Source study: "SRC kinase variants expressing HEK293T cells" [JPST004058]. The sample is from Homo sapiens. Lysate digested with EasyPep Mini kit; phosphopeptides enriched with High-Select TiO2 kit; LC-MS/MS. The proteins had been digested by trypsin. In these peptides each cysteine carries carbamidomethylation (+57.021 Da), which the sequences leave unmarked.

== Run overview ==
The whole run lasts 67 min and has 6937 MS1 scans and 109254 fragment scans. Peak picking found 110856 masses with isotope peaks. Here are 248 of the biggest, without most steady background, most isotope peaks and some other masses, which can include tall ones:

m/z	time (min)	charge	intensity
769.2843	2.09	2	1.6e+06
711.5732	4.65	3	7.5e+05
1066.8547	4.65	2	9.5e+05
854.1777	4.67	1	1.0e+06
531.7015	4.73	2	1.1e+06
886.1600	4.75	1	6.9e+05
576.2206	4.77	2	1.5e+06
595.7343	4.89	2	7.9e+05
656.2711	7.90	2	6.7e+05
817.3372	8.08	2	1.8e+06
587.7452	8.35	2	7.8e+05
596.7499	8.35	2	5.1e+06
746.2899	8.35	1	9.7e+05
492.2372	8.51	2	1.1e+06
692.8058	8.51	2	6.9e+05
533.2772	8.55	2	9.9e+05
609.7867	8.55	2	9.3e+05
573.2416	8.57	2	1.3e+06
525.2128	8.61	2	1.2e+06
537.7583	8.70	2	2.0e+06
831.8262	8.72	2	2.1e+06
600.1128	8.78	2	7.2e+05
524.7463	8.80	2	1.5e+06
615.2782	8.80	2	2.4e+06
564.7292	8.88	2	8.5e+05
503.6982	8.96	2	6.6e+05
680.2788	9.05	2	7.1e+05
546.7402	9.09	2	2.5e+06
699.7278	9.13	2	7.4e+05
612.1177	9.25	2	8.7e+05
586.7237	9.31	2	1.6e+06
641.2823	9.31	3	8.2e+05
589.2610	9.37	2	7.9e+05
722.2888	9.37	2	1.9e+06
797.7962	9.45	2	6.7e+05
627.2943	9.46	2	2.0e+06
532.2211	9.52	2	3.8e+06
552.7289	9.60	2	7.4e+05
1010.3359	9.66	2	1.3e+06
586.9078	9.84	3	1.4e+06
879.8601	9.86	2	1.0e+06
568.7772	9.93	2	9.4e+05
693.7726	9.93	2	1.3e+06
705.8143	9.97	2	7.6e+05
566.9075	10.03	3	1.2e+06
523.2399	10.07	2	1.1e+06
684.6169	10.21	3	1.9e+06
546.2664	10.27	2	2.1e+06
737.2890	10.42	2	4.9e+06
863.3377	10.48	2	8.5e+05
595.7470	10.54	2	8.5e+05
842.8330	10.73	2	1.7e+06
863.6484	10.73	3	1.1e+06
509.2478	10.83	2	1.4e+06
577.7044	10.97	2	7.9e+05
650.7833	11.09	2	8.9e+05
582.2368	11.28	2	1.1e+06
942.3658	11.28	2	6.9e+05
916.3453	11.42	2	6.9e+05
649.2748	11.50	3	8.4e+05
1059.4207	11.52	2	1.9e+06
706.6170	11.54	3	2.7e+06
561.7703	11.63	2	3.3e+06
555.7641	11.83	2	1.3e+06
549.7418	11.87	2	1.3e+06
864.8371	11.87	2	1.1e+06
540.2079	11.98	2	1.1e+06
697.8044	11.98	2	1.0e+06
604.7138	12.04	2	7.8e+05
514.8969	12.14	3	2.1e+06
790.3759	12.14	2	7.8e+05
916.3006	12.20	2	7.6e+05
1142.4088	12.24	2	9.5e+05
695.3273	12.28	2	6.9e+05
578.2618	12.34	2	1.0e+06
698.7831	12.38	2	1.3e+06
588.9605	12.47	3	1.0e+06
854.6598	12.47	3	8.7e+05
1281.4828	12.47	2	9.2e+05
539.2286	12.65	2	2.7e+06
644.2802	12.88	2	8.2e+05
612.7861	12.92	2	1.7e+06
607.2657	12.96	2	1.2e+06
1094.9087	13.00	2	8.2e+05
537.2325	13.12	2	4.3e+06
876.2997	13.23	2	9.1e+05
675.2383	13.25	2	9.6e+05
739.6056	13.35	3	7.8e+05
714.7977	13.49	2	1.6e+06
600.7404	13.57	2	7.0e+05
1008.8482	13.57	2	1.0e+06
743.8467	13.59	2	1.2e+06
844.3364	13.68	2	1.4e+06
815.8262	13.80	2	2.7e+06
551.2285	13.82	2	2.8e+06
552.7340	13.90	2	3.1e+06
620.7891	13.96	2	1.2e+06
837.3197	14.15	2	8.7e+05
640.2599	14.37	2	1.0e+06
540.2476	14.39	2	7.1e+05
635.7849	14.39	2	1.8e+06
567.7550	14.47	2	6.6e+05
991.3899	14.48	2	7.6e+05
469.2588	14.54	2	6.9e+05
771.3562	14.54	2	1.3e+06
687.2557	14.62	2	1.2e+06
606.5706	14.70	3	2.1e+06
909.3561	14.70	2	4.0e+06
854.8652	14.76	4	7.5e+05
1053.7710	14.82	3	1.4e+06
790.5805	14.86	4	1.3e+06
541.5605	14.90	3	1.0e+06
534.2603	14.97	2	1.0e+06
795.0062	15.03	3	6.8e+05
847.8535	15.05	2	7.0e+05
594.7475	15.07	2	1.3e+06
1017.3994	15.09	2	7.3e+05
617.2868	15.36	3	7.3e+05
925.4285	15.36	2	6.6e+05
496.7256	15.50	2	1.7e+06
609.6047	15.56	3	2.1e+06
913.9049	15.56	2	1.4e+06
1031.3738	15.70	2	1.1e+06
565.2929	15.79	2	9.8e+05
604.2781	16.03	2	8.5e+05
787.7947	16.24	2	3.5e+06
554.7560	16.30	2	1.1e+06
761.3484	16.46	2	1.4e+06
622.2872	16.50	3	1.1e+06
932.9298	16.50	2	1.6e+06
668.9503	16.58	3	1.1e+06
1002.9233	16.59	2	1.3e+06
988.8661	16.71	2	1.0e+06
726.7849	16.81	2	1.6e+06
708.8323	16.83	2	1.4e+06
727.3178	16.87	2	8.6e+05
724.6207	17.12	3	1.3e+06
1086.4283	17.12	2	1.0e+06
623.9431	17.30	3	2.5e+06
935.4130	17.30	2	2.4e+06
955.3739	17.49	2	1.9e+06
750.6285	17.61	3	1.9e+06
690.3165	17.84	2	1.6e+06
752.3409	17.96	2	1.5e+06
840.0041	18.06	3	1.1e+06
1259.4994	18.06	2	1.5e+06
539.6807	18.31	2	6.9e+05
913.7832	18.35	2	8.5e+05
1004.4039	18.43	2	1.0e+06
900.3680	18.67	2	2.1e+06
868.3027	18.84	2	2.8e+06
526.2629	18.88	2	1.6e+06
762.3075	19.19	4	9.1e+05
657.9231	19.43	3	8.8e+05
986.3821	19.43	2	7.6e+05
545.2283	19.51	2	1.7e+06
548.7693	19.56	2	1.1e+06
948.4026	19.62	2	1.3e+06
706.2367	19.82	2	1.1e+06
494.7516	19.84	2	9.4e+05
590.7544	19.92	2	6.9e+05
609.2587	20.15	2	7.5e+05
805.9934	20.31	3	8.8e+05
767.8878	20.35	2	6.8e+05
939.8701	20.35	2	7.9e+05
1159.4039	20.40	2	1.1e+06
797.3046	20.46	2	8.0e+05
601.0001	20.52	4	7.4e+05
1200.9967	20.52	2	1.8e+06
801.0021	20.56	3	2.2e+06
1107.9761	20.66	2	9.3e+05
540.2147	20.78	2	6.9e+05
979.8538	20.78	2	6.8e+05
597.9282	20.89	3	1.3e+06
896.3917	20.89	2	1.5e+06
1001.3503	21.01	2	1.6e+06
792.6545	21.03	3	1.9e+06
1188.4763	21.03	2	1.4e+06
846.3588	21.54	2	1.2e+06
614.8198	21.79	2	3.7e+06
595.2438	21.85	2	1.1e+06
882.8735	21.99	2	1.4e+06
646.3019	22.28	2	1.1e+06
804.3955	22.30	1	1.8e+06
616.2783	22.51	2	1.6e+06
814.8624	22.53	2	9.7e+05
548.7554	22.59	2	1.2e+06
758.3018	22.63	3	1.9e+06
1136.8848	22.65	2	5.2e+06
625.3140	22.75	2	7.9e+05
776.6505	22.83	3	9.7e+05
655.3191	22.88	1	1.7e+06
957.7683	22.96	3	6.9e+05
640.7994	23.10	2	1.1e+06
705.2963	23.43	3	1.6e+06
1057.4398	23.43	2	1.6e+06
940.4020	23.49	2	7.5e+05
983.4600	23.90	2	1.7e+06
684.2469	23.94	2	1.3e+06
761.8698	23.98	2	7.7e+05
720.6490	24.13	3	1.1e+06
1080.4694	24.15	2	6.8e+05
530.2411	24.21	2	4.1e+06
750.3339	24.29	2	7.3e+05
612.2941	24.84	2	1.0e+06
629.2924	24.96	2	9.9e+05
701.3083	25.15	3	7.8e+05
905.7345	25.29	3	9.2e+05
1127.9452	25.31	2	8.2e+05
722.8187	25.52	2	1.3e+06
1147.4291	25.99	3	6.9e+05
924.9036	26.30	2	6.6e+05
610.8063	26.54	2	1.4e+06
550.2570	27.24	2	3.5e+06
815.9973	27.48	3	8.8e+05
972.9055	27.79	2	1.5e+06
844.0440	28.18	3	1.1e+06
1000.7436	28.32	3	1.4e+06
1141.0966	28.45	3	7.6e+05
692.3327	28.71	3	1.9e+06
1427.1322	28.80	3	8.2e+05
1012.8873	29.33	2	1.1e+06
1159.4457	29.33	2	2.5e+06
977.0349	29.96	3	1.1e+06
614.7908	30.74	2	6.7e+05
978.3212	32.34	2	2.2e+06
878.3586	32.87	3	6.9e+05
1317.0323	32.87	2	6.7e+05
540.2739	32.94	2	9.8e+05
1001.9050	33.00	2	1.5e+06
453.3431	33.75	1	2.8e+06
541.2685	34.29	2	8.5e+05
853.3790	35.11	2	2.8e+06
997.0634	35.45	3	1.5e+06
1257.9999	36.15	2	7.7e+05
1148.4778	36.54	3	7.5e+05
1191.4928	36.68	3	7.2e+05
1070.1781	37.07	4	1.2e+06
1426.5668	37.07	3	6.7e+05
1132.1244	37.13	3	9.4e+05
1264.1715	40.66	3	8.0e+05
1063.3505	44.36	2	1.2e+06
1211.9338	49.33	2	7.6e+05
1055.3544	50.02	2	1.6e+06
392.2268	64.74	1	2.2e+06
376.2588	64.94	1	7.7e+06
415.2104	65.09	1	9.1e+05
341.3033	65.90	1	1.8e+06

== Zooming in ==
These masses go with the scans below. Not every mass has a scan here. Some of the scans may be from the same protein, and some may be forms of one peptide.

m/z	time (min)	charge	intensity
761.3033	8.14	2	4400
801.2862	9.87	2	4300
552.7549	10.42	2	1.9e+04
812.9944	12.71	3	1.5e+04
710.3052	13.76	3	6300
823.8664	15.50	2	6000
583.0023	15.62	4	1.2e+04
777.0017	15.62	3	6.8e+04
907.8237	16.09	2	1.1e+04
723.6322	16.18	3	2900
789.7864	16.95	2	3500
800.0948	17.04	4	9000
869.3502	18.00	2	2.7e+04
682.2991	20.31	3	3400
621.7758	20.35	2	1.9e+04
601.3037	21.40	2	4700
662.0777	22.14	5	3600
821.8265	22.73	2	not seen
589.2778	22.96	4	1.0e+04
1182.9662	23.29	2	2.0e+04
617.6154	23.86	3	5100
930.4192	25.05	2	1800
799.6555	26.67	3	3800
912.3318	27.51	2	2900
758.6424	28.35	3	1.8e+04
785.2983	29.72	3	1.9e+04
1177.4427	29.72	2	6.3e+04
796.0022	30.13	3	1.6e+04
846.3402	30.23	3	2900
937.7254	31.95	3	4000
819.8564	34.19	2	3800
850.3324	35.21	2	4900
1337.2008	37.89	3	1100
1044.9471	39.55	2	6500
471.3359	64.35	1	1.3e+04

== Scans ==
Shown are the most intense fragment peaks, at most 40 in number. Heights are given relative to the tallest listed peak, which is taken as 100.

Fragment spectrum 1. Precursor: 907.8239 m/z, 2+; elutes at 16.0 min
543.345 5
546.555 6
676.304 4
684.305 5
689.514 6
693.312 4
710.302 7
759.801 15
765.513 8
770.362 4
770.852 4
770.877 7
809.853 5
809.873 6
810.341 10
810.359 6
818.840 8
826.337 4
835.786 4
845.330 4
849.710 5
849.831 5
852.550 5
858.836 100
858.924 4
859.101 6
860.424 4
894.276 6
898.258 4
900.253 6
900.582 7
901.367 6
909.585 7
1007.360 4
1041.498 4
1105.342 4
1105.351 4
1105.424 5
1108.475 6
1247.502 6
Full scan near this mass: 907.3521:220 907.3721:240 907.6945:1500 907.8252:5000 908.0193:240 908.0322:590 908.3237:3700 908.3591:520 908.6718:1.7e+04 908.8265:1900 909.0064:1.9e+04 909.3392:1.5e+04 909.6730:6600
Plausible peptides: {"S(+79.97)ES(+79.97)PCLRDS(+79.97)PDRR": 0.40, "something else": 0.60}
Peaks accounted for: y10^2+ = 676.304; y5 = 710.302; y11^2+ = 759.801; parent-H3PO4^2+ = 858.836; b8-H3PO4 = 1007.360; b8 = 1105.342

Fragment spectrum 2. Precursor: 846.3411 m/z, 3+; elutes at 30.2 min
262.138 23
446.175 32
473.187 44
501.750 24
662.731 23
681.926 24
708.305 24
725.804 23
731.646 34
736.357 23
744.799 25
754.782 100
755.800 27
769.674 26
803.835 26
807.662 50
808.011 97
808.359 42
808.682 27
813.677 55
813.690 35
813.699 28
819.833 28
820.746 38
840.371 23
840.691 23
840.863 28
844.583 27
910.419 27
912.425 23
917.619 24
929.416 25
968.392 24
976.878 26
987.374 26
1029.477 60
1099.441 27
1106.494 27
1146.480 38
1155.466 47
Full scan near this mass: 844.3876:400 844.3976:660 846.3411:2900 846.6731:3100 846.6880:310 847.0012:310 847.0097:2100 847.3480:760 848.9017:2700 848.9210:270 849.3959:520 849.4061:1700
Plausible peptides: {"VEEDLKADEPSS(+79.97)EES(+79.97)DLEIDK": 0.60, "VEEDLKADEPS(+79.97)SEES(+79.97)DLEIDK": 0.30, "something else": 0.10}
Peaks accounted for (top candidate): y2 = 262.138; b4 = 473.187; y10^2+ = 662.731; y12^2+ = 754.782; parent-H3PO4^3+ = 813.677; b14^2+ = 819.833; b17-H3PO4^2+ = 968.392; b9 = 1029.477

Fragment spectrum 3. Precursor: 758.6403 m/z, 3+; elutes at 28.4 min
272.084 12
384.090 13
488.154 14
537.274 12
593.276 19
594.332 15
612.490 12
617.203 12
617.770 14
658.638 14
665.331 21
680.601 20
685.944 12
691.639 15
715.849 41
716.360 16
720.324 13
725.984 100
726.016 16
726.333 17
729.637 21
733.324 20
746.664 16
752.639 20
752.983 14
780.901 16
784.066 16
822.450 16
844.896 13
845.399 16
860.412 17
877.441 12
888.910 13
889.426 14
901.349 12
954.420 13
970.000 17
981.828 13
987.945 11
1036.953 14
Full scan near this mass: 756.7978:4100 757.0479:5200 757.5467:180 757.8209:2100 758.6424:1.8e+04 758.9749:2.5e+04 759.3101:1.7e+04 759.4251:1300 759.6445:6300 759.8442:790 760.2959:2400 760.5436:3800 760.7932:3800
Plausible peptides: {"S(+79.97)DSESEEEDLPVGEEVCKR": 0.50, "SDS(+79.97)ESEEEDLPVGEEVCKR": 0.25, "SDSES(+79.97)EEEDLPVGEEVCKR": 0.15}
Peaks accounted for (top candidate): b3-H3PO4 = 272.084; b5-H3PO4 = 488.154; y9^2+ = 537.274; b6-H3PO4 = 617.203; y12^2+ = 715.849; parent-H3PO4^3+ = 725.984; parent-H2O^3+ = 752.639; y14^2+ = 844.896; y14^2+ isotope = 845.399; y17-NH3^2+ = 987.945

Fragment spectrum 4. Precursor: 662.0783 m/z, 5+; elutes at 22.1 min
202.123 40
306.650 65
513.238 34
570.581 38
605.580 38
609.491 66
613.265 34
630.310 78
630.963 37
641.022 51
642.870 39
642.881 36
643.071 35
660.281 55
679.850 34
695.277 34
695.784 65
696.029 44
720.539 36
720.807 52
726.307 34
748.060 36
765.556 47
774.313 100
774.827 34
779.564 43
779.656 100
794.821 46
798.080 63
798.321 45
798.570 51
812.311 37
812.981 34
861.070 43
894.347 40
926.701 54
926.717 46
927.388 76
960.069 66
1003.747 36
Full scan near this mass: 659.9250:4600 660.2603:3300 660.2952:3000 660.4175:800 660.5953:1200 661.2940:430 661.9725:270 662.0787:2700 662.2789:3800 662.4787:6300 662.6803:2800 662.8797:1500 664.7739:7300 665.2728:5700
Plausible peptides: {"VGGSEVTELSGSGHDSSYY(+79.97)DDRSDHERER": 0.10, "VGGSEVTELSGSGHDSSY(+79.97)YDDRSDHERER": 0.10, "VGGSEVTELS(+79.97)GSGHDSSYYDDRSDHERER": 0.05, "VGGSEVTELSGSGHDS(+79.97)SYYDDRSDHERER": 0.05, "something else": 0.70}
Peaks accounted for (top candidate): b7 = 630.310; y20^3+ = 812.311; y23^3+ = 926.701

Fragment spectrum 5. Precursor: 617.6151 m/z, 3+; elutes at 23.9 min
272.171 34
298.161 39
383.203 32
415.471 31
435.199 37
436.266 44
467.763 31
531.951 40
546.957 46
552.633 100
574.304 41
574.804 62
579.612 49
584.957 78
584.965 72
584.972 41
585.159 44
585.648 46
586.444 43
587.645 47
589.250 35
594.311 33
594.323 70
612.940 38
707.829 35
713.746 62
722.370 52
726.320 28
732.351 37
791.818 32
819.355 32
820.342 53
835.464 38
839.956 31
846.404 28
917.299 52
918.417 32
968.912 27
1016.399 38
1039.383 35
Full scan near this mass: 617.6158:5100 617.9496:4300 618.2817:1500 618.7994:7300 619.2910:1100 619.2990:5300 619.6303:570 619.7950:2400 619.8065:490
Plausible peptides: {"RLS(+79.97)TS(+79.97)PDVIQGHQPR": 0.45, "RLST(+79.97)S(+79.97)PDVIQGHQPR": 0.45, "RLS(+79.97)T(+79.97)SPDVIQGHQPR": 0.05}
Peaks accounted for (top candidate): y2 = 272.171; y3-NH3 = 383.203; y8^2+ = 467.763; parent-H3PO4^3+ = 584.957; y5 = 594.311; y12^2+ = 707.829; y6 = 722.370; b12^2+ = 726.320; b7-H3PO4 = 819.355; y7 = 835.464; b7 = 917.299; b8-H3PO4 = 918.417; b8 = 1016.399

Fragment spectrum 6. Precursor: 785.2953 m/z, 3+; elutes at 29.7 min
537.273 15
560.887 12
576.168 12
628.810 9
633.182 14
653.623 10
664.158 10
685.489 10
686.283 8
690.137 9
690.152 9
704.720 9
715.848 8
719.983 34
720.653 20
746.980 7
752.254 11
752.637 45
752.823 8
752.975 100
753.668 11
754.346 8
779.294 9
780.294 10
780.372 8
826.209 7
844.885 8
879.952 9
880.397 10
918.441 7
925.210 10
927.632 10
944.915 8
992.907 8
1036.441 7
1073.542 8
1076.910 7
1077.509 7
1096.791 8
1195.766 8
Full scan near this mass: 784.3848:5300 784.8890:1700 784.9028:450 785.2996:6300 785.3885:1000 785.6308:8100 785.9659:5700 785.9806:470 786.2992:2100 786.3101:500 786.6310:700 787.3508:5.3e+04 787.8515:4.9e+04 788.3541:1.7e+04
Plausible peptides: {"S(+79.97)DSES(+79.97)EEEDLPVGEEVCKR": 0.40, "S(+79.97)DS(+79.97)ESEEEDLPVGEEVCKR": 0.30, "SDS(+79.97)ES(+79.97)EEEDLPVGEEVCKR": 0.15}
Peaks accounted for (top candidate): y9^2+ = 537.273; y12^2+ = 715.848; parent-H3PO4^3+ = 752.637; parent-H3PO4^3+ isotope = 752.975; parent-H2O^3+ = 779.294; y13^2+ = 780.372; b7-H3PO4 = 826.209; y14^2+ = 844.885; y16^2+ = 992.907; y17^2+ = 1036.441; y9 = 1073.542

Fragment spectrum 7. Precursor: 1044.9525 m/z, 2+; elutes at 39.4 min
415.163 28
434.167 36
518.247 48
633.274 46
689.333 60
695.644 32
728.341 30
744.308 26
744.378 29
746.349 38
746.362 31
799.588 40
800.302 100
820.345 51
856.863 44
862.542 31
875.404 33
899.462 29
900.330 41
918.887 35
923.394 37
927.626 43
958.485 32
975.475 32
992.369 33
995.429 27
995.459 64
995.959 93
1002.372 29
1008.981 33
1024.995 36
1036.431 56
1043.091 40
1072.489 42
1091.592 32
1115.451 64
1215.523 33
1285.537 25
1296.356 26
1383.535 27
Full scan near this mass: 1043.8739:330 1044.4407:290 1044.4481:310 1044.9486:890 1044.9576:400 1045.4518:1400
Plausible peptides: {"SDTEISLEVTDVEES(+79.97)VEK": 0.90}
Peaks accounted for: b6 = 633.274; b7-H2O = 728.341; b7 = 746.362; y6 = 800.302; b8 = 875.404; parent-H3PO4^2+ = 995.959; parent-NH3^2+ = 1036.431; y9 = 1115.451

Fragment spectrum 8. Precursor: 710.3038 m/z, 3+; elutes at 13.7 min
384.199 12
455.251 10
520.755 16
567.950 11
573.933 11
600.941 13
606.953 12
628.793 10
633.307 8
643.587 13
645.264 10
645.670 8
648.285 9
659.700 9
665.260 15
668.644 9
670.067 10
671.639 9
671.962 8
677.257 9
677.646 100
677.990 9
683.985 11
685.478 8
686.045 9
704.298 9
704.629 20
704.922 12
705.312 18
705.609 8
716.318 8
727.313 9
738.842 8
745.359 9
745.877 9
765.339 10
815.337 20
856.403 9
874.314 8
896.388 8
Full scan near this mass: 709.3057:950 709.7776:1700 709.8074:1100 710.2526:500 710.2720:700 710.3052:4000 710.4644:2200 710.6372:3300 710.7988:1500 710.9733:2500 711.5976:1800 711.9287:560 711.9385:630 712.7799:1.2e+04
Plausible peptides: {"TNEQS(+79.97)PHSQIHHS(+79.97)TPIR": 0.30, "TNEQS(+79.97)PHSQIHHST(+79.97)PIR": 0.25, "something else": 0.45}
Peaks accounted for (top candidate): y8^2+ = 520.755; parent-H3PO4^3+ = 677.646; parent-H2O^3+ = 704.298; parent-NH3^3+ = 704.629; y12^2+ = 745.359; b7 = 874.314

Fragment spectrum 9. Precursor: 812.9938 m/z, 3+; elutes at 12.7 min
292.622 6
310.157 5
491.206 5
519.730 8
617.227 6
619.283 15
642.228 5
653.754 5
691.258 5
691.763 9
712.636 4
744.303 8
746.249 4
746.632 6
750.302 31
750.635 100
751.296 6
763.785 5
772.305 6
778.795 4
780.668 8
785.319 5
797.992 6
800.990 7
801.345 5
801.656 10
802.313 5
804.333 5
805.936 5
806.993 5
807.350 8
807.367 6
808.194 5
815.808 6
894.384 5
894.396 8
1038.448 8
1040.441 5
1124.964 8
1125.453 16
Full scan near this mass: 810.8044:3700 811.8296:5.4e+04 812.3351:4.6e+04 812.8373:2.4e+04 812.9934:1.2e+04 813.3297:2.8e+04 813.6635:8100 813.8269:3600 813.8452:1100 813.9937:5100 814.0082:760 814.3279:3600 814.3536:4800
Plausible peptides: {"STPESGDSDKES(+79.97)VGSSSTSNEGGR": 0.30, "STPES(+79.97)GDSDKESVGSSSTSNEGGR": 0.20, "ST(+79.97)PESGDSDKESVGSSSTSNEGGR": 0.15, "S(+79.97)TPESGDSDKESVGSSSTSNEGGR": 0.10, "something else": 0.25}
Peaks accounted for (top candidate): y10^2+ = 491.206; y11^2+ = 519.730; y6 = 619.283; b12-NH3^2+ = 642.228; b13-H2O^2+ = 691.258; b13-NH3^2+ = 691.763; y22^3+ = 750.302; b15-NH3^2+ = 763.785; b15^2+ = 772.305; parent-H2O^3+ = 806.993; y8 = 807.367; b16^2+ = 815.808; y9 = 894.396; y11 = 1038.448; y22^2+ = 1124.964

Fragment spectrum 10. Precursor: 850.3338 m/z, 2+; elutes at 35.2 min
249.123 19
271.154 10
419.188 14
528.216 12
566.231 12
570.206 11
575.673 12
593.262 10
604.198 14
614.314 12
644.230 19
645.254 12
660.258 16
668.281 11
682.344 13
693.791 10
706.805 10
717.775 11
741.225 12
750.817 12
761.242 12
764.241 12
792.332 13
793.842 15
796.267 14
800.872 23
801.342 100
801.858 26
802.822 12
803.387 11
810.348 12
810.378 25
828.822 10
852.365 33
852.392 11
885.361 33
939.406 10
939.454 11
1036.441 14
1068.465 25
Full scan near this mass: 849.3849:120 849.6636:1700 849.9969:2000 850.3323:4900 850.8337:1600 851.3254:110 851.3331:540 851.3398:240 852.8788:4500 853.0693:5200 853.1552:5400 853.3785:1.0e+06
Plausible peptides: {"TFS(+79.97)SEEEEANYWK": 0.60, "TFSS(+79.97)EEEEANYWK": 0.30}
Peaks accounted for (top candidate): b2 = 249.123; y12-H3PO4^2+ = 750.817; b6 = 761.242; parent-H3PO4^2+ = 801.342; y6 = 810.378; y8 = 1068.465

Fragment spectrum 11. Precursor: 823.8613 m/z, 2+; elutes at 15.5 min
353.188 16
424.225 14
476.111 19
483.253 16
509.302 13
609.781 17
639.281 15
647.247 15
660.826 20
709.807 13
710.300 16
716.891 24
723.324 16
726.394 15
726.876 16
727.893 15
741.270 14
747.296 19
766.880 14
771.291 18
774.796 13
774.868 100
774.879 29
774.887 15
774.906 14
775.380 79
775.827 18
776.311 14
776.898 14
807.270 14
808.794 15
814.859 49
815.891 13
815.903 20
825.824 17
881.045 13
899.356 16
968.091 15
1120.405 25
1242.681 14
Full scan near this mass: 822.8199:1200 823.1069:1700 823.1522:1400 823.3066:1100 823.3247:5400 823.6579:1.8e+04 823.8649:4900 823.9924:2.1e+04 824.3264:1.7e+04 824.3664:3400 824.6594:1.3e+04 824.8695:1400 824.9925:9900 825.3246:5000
Plausible peptides: {"IDGKLDS(+79.97)PSRS(+79.97)PSK": 0.25, "IDGKLDSPS(+79.97)RS(+79.97)PSK": 0.15, "IDGKLDS(+79.97)PS(+79.97)RSPSK": 0.05, "IDGKLDSPSRS(+79.97)PS(+79.97)K": 0.05, "something else": 0.50}
Peaks accounted for (top candidate): b5-H2O = 509.302; b11-H3PO4^2+ = 609.781; y12-H3PO4^2+ = 660.826; y12^2+ = 709.807; y6-H2O = 723.324; parent-H3PO4^2+ = 774.879; parent-H2O^2+ = 814.859; y9 = 1120.405

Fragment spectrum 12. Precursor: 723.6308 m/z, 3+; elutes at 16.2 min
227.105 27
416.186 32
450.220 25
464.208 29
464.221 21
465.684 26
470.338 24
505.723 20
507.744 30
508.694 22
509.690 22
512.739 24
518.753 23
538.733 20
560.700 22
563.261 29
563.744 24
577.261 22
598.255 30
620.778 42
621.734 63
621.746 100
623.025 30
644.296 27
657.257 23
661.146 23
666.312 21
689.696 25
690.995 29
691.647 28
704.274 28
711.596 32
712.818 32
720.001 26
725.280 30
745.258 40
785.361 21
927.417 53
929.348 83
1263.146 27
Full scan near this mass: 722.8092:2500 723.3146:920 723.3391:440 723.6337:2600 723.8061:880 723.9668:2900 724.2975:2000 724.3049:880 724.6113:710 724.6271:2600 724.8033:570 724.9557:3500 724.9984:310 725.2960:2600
Plausible peptides: {"SRSEPSPDAPESPSSCS(+79.97)PSK": 0.70, "SRSEPSPDAPESPSSCSPS(+79.97)K": 0.15, "something else": 0.15}
Peaks accounted for (top candidate): y8-H3PO4^2+ = 416.186; b9^2+ = 464.208; y9^2+ = 508.694; b10^2+ = 512.739; b11^2+ = 577.261; b12^2+ = 620.778; y11^2+ = 621.734; b6 = 644.296; y12^2+ = 657.257; b14^2+ = 712.818; y6 = 745.258; b9 = 927.417; y8 = 929.348

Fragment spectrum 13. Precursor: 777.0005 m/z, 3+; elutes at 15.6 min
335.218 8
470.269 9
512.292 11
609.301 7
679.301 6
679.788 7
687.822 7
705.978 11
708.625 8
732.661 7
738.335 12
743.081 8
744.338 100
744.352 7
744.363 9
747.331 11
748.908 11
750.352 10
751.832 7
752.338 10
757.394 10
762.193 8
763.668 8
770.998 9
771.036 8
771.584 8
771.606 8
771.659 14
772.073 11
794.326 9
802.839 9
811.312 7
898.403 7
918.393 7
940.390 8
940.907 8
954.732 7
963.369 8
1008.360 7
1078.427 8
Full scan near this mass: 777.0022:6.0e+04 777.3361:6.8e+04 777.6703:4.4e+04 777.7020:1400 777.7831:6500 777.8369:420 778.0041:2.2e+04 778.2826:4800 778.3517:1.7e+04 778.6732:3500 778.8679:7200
Plausible peptides: {"VPRPPEREDS(+79.97)DNDDDTHVR": 0.90}
Peaks accounted for: b3-H2O = 335.218; y4 = 512.292; y5-H2O = 609.301; b11^2+ = 679.788; b12-H3PO4^2+ = 687.822; parent-H3PO4^3+ = 744.338; parent-H2O^3+ = 770.998; b13^2+ = 794.326; b14-H3PO4^2+ = 802.839

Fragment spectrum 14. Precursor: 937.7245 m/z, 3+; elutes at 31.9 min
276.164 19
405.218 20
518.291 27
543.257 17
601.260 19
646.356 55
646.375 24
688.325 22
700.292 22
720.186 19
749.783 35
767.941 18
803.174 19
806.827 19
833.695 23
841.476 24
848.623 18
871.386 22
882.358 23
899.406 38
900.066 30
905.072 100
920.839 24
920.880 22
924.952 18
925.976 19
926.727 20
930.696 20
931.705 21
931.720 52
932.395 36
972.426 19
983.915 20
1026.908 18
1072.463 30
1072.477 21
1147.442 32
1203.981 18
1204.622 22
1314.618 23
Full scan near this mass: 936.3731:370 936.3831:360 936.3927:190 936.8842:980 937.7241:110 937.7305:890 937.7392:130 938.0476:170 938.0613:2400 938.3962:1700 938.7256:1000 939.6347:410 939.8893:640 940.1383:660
Plausible peptides: {"SDISERPSVDDIES(+79.97)ETGS(+79.97)TGALETR": 0.50, "SDISERPSVDDIES(+79.97)ETGST(+79.97)GALETR": 0.15, "SDISERPSVDDIES(+79.97)ET(+79.97)GSTGALETR": 0.10, "something else": 0.25}
Peaks accounted for (top candidate): y2 = 276.164; y4 = 518.291; b11^2+ = 601.260; y6 = 646.356; b6 = 688.325; y13-H3PO4^2+ = 700.292; parent-H3PO4^3+ = 905.072; y16^2+ = 920.839; b16^2+ = 920.880; parent-H2O^3+ = 931.720; y10 = 1072.463; b21^2+ = 1147.442; b22^2+ = 1203.981; b12 = 1314.618

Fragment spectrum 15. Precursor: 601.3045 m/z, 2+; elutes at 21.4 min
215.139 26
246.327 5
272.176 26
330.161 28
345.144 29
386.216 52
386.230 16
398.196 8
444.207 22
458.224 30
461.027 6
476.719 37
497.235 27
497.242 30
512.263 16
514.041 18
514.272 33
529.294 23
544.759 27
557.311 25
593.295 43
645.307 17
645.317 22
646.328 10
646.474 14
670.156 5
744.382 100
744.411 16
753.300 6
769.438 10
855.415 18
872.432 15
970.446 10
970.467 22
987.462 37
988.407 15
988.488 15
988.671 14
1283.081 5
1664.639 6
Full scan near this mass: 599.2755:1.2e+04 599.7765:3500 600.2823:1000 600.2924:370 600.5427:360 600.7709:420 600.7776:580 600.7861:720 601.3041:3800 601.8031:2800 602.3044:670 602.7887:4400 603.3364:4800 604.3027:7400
Plausible peptides: {"LTDQVMQNPR": 0.99}
Peaks accounted for: b2 = 215.139; y2 = 272.176; b3 = 330.161; y3 = 386.216; internal TDQV = 444.207; b4 = 458.224; y4-NH3 = 497.242; y4 = 514.272; y9^2+ = 544.759; y5 = 645.317; y6 = 744.382; y7-NH3 = 855.415; y7 = 872.432; y8-NH3 = 970.446; y8 = 987.462

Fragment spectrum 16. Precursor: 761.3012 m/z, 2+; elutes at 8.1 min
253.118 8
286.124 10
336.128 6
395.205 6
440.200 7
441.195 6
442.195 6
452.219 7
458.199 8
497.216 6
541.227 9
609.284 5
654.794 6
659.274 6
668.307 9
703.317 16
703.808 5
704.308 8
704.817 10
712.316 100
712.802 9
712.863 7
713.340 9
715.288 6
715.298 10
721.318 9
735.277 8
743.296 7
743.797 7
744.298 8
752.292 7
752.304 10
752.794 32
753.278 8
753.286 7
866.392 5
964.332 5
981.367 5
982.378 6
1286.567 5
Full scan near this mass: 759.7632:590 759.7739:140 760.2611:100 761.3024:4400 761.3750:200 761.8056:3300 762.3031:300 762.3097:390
Plausible peptides: {"HNSTTSSTSS(+79.97)GGYR": 0.30, "HNSTTSSTS(+79.97)SGGYR": 0.30, "HNSTTSST(+79.97)SSGGYR": 0.20, "something else": 0.20}
Peaks accounted for (top candidate): y3 = 395.205; y9-H3PO4^2+ = 442.195; y4 = 452.219; b5 = 541.227; parent-H3PO4^2+ = 712.316; b7 = 715.298; parent-H2O^2+ = 752.292; parent-NH3^2+ = 752.794; y9-NH3 = 964.332; y9 = 981.367; y9 isotope = 982.378; y13-H3PO4 = 1286.567

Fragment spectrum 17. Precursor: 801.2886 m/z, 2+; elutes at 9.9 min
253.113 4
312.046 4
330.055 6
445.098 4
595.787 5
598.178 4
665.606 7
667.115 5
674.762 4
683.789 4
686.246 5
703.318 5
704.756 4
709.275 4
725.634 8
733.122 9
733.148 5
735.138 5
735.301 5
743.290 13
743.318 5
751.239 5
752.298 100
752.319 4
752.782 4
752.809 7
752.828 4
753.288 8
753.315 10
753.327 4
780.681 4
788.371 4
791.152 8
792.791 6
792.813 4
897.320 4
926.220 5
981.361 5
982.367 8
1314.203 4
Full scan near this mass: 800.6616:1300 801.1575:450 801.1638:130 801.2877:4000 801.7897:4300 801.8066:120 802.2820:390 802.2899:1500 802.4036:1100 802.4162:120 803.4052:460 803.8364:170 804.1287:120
Plausible peptides: none found

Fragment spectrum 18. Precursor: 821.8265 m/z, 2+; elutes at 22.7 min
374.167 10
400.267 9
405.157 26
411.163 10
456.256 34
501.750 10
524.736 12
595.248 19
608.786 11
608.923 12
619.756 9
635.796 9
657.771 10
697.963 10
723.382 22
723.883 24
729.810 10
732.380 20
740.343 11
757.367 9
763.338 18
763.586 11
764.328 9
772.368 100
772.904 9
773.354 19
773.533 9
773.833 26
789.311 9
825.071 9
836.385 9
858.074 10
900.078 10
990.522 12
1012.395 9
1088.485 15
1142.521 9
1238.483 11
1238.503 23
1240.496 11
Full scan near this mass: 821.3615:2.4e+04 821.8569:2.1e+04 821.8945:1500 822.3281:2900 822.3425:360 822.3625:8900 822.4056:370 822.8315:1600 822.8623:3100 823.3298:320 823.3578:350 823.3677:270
Plausible peptides: {"PCFPENESSPSS(+79.97)PK": 0.45, "something else": 0.55}
Peaks accounted for: b3 = 405.157; y3 = 411.163; y5 = 595.248; y11^2+ = 619.756; y9 = 1012.395; y11 = 1238.503

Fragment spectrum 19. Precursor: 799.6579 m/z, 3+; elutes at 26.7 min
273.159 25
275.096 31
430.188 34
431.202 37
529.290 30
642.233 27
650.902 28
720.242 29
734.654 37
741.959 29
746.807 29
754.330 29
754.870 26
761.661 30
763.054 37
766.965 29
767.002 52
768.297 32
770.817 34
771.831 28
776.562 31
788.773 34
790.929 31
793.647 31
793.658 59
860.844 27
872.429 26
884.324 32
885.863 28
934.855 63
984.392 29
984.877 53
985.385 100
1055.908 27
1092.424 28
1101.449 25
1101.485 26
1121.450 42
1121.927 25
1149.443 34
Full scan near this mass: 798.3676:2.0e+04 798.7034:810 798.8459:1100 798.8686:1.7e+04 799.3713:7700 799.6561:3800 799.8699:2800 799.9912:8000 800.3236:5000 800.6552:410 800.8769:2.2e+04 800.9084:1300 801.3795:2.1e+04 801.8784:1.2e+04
Plausible peptides: {"VGGSEVTELSGSGHDSS(+79.97)YYDDR": 0.50, "VGGSEVTELSGSGHDS(+79.97)SYYDDR": 0.35, "something else": 0.15}
Peaks accounted for (top candidate): b5 = 430.188; parent-H3PO4^3+ = 767.002; y14-H3PO4^2+ = 770.817; parent-H2O^3+ = 793.647; b9 = 872.429; y15^2+ = 884.324; y16-H3PO4^2+ = 885.863; y16^2+ = 934.855; y17^2+ = 984.392; y19^2+ = 1092.424; y21^2+ = 1149.443

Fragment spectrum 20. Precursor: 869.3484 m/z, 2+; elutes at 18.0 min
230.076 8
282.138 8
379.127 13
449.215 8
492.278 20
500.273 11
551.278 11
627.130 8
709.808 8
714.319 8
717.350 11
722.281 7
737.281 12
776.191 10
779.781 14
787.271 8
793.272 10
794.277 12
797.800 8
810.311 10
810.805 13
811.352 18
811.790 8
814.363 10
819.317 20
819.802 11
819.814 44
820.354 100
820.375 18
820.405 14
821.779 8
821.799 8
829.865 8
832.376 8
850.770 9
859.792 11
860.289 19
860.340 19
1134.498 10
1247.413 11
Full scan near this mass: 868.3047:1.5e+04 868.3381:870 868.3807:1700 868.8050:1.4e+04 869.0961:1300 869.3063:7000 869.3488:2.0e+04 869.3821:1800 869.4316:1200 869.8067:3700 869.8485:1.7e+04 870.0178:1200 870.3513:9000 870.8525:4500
Plausible peptides: unassigned

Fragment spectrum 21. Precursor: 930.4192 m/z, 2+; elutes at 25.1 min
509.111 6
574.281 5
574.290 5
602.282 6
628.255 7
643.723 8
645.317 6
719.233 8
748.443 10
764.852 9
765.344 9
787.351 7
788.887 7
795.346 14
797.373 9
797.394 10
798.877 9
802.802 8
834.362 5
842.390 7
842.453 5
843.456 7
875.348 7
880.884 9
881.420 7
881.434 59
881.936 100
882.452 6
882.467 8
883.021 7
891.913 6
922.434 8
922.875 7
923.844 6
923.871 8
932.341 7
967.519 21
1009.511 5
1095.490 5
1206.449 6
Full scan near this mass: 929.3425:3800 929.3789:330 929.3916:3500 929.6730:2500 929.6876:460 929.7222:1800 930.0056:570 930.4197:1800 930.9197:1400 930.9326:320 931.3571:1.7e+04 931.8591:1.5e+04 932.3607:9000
Plausible peptides: {"VS(+79.97)PPPAPS(+79.97)PPKAPDTNK": 0.90}
Peaks accounted for: y5 = 574.281; y6 = 645.317; b8-H3PO4 = 795.346; y15^2+ = 797.394; y16^2+ = 880.884; parent-H3PO4^2+ = 881.434; parent-H3PO4^2+ isotope = 881.936; y9 = 967.519

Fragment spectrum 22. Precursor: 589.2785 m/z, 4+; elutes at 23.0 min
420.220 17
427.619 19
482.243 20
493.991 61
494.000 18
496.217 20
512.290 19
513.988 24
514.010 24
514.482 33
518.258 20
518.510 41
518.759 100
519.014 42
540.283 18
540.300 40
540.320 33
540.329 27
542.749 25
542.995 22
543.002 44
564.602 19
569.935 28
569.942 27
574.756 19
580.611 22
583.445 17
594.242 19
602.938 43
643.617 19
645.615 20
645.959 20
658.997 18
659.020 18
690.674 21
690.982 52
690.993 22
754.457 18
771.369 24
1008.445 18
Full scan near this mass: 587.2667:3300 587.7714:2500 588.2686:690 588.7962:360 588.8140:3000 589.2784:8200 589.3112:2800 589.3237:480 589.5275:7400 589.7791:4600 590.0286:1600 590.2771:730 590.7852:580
Plausible peptides: {"VSPPPAPS(+79.97)PPKAPDTNKEDDSK": 0.35, "VS(+79.97)PPPAPSPPKAPDTNKEDDSK": 0.20, "something else": 0.45}
Peaks accounted for (top candidate): y13^3+ = 482.243; y10^2+ = 574.756; y19^3+ = 690.982; y14^2+ = 771.369

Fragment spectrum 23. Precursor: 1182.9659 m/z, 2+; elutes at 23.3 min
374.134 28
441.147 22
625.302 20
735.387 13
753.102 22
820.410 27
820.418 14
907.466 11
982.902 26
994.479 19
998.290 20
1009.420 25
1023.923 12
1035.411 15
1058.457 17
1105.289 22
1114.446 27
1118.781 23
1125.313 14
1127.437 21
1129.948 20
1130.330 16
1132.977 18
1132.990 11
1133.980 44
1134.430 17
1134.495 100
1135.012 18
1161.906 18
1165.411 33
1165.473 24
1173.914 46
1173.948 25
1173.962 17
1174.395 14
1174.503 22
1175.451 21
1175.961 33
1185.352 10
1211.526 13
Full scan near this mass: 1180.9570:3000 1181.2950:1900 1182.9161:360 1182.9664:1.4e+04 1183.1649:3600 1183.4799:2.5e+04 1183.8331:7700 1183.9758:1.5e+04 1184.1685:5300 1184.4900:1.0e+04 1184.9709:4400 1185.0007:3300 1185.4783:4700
Plausible peptides: {"IHQDS(+79.97)ES(+79.97)GDELSSSSTEQIR": 0.25, "IHQDSESGDELS(+79.97)S(+79.97)SSTEQIR": 0.15, "something else": 0.60}
Peaks accounted for (top candidate): y7 = 820.418; y8 = 907.466; y9 = 994.479; parent-H3PO4^2+ = 1133.980; parent-H2O^2+ = 1173.962

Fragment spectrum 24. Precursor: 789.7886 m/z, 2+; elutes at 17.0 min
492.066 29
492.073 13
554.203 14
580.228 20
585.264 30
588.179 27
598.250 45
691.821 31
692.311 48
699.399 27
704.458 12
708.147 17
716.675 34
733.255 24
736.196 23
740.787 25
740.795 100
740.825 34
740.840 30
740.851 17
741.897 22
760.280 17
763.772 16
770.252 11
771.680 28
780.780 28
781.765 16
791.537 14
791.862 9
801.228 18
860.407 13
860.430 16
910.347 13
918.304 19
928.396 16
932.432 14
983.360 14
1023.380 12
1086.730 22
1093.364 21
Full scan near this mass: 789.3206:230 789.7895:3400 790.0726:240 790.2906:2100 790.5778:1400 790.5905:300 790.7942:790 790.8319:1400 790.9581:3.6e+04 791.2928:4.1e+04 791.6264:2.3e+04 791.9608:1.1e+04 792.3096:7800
Plausible peptides: {"SES(+79.97)PCLRDS(+79.97)PDR": 0.50, "S(+79.97)ESPCLRDS(+79.97)PDR": 0.35}
Peaks accounted for (top candidate): y4 = 554.203; b9-NH3^2+ = 588.179; y9^2+ = 598.250; parent-H3PO4^2+ = 740.795; parent-H2O^2+ = 780.780; b7 = 910.347

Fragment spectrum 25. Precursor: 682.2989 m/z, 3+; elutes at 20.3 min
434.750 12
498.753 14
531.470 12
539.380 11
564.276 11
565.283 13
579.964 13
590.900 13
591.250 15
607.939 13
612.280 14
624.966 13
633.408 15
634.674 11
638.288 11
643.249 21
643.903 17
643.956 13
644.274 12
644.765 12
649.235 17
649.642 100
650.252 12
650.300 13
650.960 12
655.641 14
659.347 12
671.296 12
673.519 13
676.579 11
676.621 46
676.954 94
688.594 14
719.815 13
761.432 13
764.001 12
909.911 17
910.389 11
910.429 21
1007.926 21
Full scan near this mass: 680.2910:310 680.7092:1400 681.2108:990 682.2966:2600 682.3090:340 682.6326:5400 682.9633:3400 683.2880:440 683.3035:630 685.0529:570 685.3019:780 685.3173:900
Plausible peptides: {"KPDREEIQMS(+79.97)NMGSNTK": 0.45, "KPDREEIQMSNMGS(+79.97)NTK": 0.30, "KPDREEIQMSNMGSNT(+79.97)K": 0.10}
Peaks accounted for (top candidate): b8^2+ = 498.753; b9^2+ = 564.276; parent-H3PO4^3+ = 649.642; parent-NH3^3+ = 676.621; parent-NH3^3+ isotope = 676.954; y16-H3PO4^2+ = 909.911; y15^2+ = 910.389

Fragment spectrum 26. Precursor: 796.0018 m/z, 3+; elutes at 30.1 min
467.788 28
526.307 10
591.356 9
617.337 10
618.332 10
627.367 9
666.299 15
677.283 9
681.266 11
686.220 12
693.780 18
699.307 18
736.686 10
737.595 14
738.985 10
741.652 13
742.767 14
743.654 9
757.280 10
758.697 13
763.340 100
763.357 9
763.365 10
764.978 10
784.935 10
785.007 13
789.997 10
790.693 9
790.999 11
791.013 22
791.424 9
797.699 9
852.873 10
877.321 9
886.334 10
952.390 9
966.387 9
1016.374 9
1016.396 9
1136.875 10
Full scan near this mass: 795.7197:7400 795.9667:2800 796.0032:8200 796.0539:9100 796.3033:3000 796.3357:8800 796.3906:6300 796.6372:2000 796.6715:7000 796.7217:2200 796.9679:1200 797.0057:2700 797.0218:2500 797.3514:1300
Plausible peptides: {"GDHNRT(+79.97)LDRS(+79.97)GDLGDMEPLK": 0.60, "something else": 0.40}
Peaks accounted for: y5 = 617.337; b12-H3PO4^2+ = 693.780; y12^2+ = 699.307; b12^2+ = 742.767; parent-H3PO4^3+ = 763.340; parent-H2O^3+ = 789.997; b17-H3PO4^2+ = 966.387

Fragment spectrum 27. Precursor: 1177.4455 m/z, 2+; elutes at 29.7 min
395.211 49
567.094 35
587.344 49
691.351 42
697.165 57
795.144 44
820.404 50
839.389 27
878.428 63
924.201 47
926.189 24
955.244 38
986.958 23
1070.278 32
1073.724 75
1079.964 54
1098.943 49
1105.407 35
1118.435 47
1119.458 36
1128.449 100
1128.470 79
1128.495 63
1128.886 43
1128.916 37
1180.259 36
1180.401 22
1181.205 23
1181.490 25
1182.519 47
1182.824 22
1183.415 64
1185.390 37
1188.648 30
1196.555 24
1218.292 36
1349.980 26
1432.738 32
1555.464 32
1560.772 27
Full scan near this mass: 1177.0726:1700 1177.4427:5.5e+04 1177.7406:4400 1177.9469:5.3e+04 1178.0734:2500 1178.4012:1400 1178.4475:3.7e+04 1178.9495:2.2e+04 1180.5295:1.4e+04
Plausible peptides: {"S(+79.97)DSES(+79.97)EEEDLPVGEEVCKR": 0.45, "S(+79.97)DS(+79.97)ESEEEDLPVGEEVCKR": 0.40, "SDS(+79.97)ES(+79.97)EEEDLPVGEEVCKR": 0.05}
Peaks accounted for (top candidate): y5 = 691.351; b6-H3PO4 = 697.165; b6 = 795.144; y6 = 820.404; b7 = 924.201; b8-H3PO4 = 955.244; b9-H3PO4 = 1070.278; parent-H3PO4^2+ = 1128.449

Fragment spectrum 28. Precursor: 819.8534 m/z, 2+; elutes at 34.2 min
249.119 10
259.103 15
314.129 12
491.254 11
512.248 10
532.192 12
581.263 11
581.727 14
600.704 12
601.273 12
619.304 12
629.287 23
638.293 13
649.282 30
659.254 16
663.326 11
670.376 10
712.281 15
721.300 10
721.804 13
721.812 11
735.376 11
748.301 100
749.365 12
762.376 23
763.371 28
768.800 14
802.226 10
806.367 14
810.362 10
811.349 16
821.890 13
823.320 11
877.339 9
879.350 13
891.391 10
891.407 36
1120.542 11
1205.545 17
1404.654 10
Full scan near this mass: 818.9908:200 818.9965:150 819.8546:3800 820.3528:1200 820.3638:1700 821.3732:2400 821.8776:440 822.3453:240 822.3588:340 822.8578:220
Plausible peptides: {"EFITGDVEPTDAESE": 0.60, "something else": 0.40}
Peaks accounted for: a2 = 249.119; b2-H2O = 259.103; b4 = 491.254; y5-H2O = 532.192; y7 = 748.301; b7 = 762.376; parent-NH3^2+ = 811.349; y8 = 877.339; b8 = 891.407

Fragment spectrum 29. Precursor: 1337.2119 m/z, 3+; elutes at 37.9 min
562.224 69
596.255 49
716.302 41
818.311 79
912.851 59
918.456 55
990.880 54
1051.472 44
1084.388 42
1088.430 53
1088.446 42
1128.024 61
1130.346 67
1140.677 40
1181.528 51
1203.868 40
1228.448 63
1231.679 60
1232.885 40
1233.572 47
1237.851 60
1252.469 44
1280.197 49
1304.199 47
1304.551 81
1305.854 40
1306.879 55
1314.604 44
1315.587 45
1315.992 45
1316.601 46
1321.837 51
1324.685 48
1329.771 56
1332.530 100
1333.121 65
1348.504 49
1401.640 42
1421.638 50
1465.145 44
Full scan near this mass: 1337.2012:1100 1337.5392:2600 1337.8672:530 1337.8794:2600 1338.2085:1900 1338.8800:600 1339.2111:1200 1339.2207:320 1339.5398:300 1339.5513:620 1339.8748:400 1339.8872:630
Plausible peptides: {"GDFQNPGDQELLSSEENYYSTSYSQSDSQCGS(+79.97)PPR": 0.15, "GDFQNPGDQELLSSEENYYSTSY(+79.97)SQSDSQCGSPPR": 0.10, "GDFQNPGDQELLSSEENYYSTSYSQS(+79.97)DSQCGSPPR": 0.05, "GDFQNPGDQELLSSEENYYSTSYSQSDS(+79.97)QCGSPPR": 0.05, "something else": 0.65}
Peaks accounted for (top candidate): b5 = 562.224; b7 = 716.302; y14^2+ = 818.311; b10 = 1088.430; y21-H2O^2+ = 1252.469; parent-H3PO4^3+ = 1304.551; b12 = 1314.604; y23^2+ = 1348.504; b13 = 1401.640

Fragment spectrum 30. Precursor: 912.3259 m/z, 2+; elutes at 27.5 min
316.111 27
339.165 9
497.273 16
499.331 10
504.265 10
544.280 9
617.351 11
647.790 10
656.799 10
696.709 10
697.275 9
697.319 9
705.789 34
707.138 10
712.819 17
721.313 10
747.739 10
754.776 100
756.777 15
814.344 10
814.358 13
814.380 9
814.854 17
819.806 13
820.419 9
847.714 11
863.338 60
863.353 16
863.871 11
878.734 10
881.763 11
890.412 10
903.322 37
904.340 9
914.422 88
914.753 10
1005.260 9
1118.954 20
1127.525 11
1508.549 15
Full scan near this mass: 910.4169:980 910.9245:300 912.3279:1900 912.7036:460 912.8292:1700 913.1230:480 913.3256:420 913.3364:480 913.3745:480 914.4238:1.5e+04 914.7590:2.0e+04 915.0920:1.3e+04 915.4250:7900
Plausible peptides: {"ADEPSS(+79.97)EES(+79.97)DLEIDK": 0.35, "ADEPS(+79.97)SEES(+79.97)DLEIDK": 0.20, "something else": 0.45}
Peaks accounted for (top candidate): b3 = 316.111; y4 = 504.265; y5 = 617.351; y12-H3PO4^2+ = 705.789; y12^2+ = 754.776; parent-H3PO4^2+ = 863.338; parent-H2O^2+ = 903.322; y12 = 1508.549

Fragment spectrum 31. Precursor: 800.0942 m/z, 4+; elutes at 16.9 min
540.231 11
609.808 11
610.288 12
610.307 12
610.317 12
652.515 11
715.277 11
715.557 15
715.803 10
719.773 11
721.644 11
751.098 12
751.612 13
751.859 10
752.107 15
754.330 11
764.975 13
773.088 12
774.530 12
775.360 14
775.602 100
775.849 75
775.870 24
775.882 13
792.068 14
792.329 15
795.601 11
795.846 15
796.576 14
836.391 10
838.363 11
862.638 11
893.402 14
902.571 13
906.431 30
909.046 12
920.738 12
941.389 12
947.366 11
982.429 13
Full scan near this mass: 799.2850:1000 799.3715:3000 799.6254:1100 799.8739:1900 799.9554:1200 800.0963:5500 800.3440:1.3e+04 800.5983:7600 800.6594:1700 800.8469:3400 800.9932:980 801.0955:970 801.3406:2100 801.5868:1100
Plausible peptides: {"DAAS(+79.97)KPSGEGSFSKPGDGGS(+79.97)PSKPSDHEPPK": 0.15, "DAASKPS(+79.97)GEGSFSKPGDGGS(+79.97)PSKPSDHEPPK": 0.10, "DAASKPSGEGSFS(+79.97)KPGDGGS(+79.97)PSKPSDHEPPK": 0.10, "DAASKPSGEGS(+79.97)FSKPGDGGS(+79.97)PSKPSDHEPPK": 0.10, "something else": 0.55}
Peaks accounted for (top candidate): y11^2+ = 609.808; y11^2+ isotope = 610.307; parent-H3PO4^4+ = 775.602; parent-H3PO4^4+ isotope = 775.849; b16^2+ = 792.329; parent-H2O^4+ = 795.601; parent-NH3^4+ = 795.846; y8 = 906.431; b20-H3PO4^2+ = 941.389

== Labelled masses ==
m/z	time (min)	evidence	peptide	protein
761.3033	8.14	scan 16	HNSTTSSTSS(+79.97)GGYR (only a guess)	ABI1, if the peptide is right
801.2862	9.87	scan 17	unlabelled	-
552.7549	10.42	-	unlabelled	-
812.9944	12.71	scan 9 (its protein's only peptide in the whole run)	STPESGDSDKES(+79.97)VGSSSTSNEGGR (only a guess)	OTUD7B, if the peptide is right (rests on one peptide)
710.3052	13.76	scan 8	TNEQS(+79.97)PHSQIHHS(+79.97)TPIR (only a guess)	SATB2, if the peptide is right
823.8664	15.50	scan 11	IDGKLDS(+79.97)PSRS(+79.97)PSK (only a guess)	C2CD2L, if the peptide is right
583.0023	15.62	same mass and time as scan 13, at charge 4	VPRPPEREDS(+79.97)DNDDDTHVR	IRS4
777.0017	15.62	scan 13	VPRPPEREDS(+79.97)DNDDDTHVR	IRS4
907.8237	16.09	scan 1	S(+79.97)ES(+79.97)PCLRDS(+79.97)PDRR (only a guess)	SATB2, if the peptide is right
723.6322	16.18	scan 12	SRSEPSPDAPESPSSCS(+79.97)PSK (site uncertain)	NHSL1
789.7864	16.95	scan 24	SES(+79.97)PCLRDS(+79.97)PDR (site uncertain)	SATB2
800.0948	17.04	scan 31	DAAS(+79.97)KPSGEGSFSKPGDGGS(+79.97)PSKPSDHEPPK (only a guess)	IRS4, if the peptide is right
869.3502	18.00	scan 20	unlabelled	-
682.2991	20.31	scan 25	KPDREEIQMS(+79.97)NMGSNTK (site uncertain)	CTNND1
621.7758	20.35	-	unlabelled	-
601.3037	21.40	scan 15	LTDQVMQNPR	NAP1L4
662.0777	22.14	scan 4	VGGSEVTELSGSGHDSSYY(+79.97)DDRSDHERER (only a guess)	BRD9, if the peptide is right
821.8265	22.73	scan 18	PCFPENESSPSS(+79.97)PK (only a guess)	ARHGAP12, if the peptide is right
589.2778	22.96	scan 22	VSPPPAPS(+79.97)PPKAPDTNKEDDSK (only a guess)	IRS4, if the peptide is right
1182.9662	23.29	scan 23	IHQDS(+79.97)ES(+79.97)GDELSSSSTEQIR (only a guess)	ARHGAP12, if the peptide is right
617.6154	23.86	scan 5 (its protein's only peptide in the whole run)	RLS(+79.97)TS(+79.97)PDVIQGHQPR (site uncertain)	UBE2J1 (rests on one peptide)
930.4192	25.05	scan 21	VS(+79.97)PPPAPS(+79.97)PPKAPDTNK	IRS4
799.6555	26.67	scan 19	VGGSEVTELSGSGHDSS(+79.97)YYDDR (site uncertain)	BRD9
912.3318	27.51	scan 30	ADEPSS(+79.97)EES(+79.97)DLEIDK (only a guess)	ST13 (or a close relative), if the peptide is right
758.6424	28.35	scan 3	S(+79.97)DSESEEEDLPVGEEVCKR (site uncertain)	IRS4
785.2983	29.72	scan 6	S(+79.97)DSES(+79.97)EEEDLPVGEEVCKR (site uncertain)	IRS4
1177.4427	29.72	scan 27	S(+79.97)DSES(+79.97)EEEDLPVGEEVCKR (site uncertain)	IRS4
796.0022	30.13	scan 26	GDHNRT(+79.97)LDRS(+79.97)GDLGDMEPLK (uncertain)	CTNND1, if the peptide is right
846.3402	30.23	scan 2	VEEDLKADEPSS(+79.97)EES(+79.97)DLEIDK (site uncertain)	ST13 (or a close relative)
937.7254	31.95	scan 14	SDISERPSVDDIES(+79.97)ETGS(+79.97)TGALETR (uncertain)	C2CD2L, if the peptide is right
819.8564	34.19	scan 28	EFITGDVEPTDAESE (uncertain)	NAP1L4, if the peptide is right
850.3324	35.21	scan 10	TFS(+79.97)SEEEEANYWK (site uncertain)	NDE1
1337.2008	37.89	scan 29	GDFQNPGDQELLSSEENYYSTSYSQSDSQCGS(+79.97)PPR (only a guess)	ARHGAP12, if the peptide is right
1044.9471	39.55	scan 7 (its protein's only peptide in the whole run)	SDTEISLEVTDVEES(+79.97)VEK	CHML (rests on one peptide)
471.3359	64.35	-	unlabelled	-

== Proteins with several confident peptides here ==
- Scans 3, 6, 13, 21 and 27: 3 peptides of Insulin receptor substrate 4 (IRS4, O14654). These scans cover residues 64-82, 750-766 and 1222-1240 of its 1257 residues. Scans 22 and 31 may belong here too.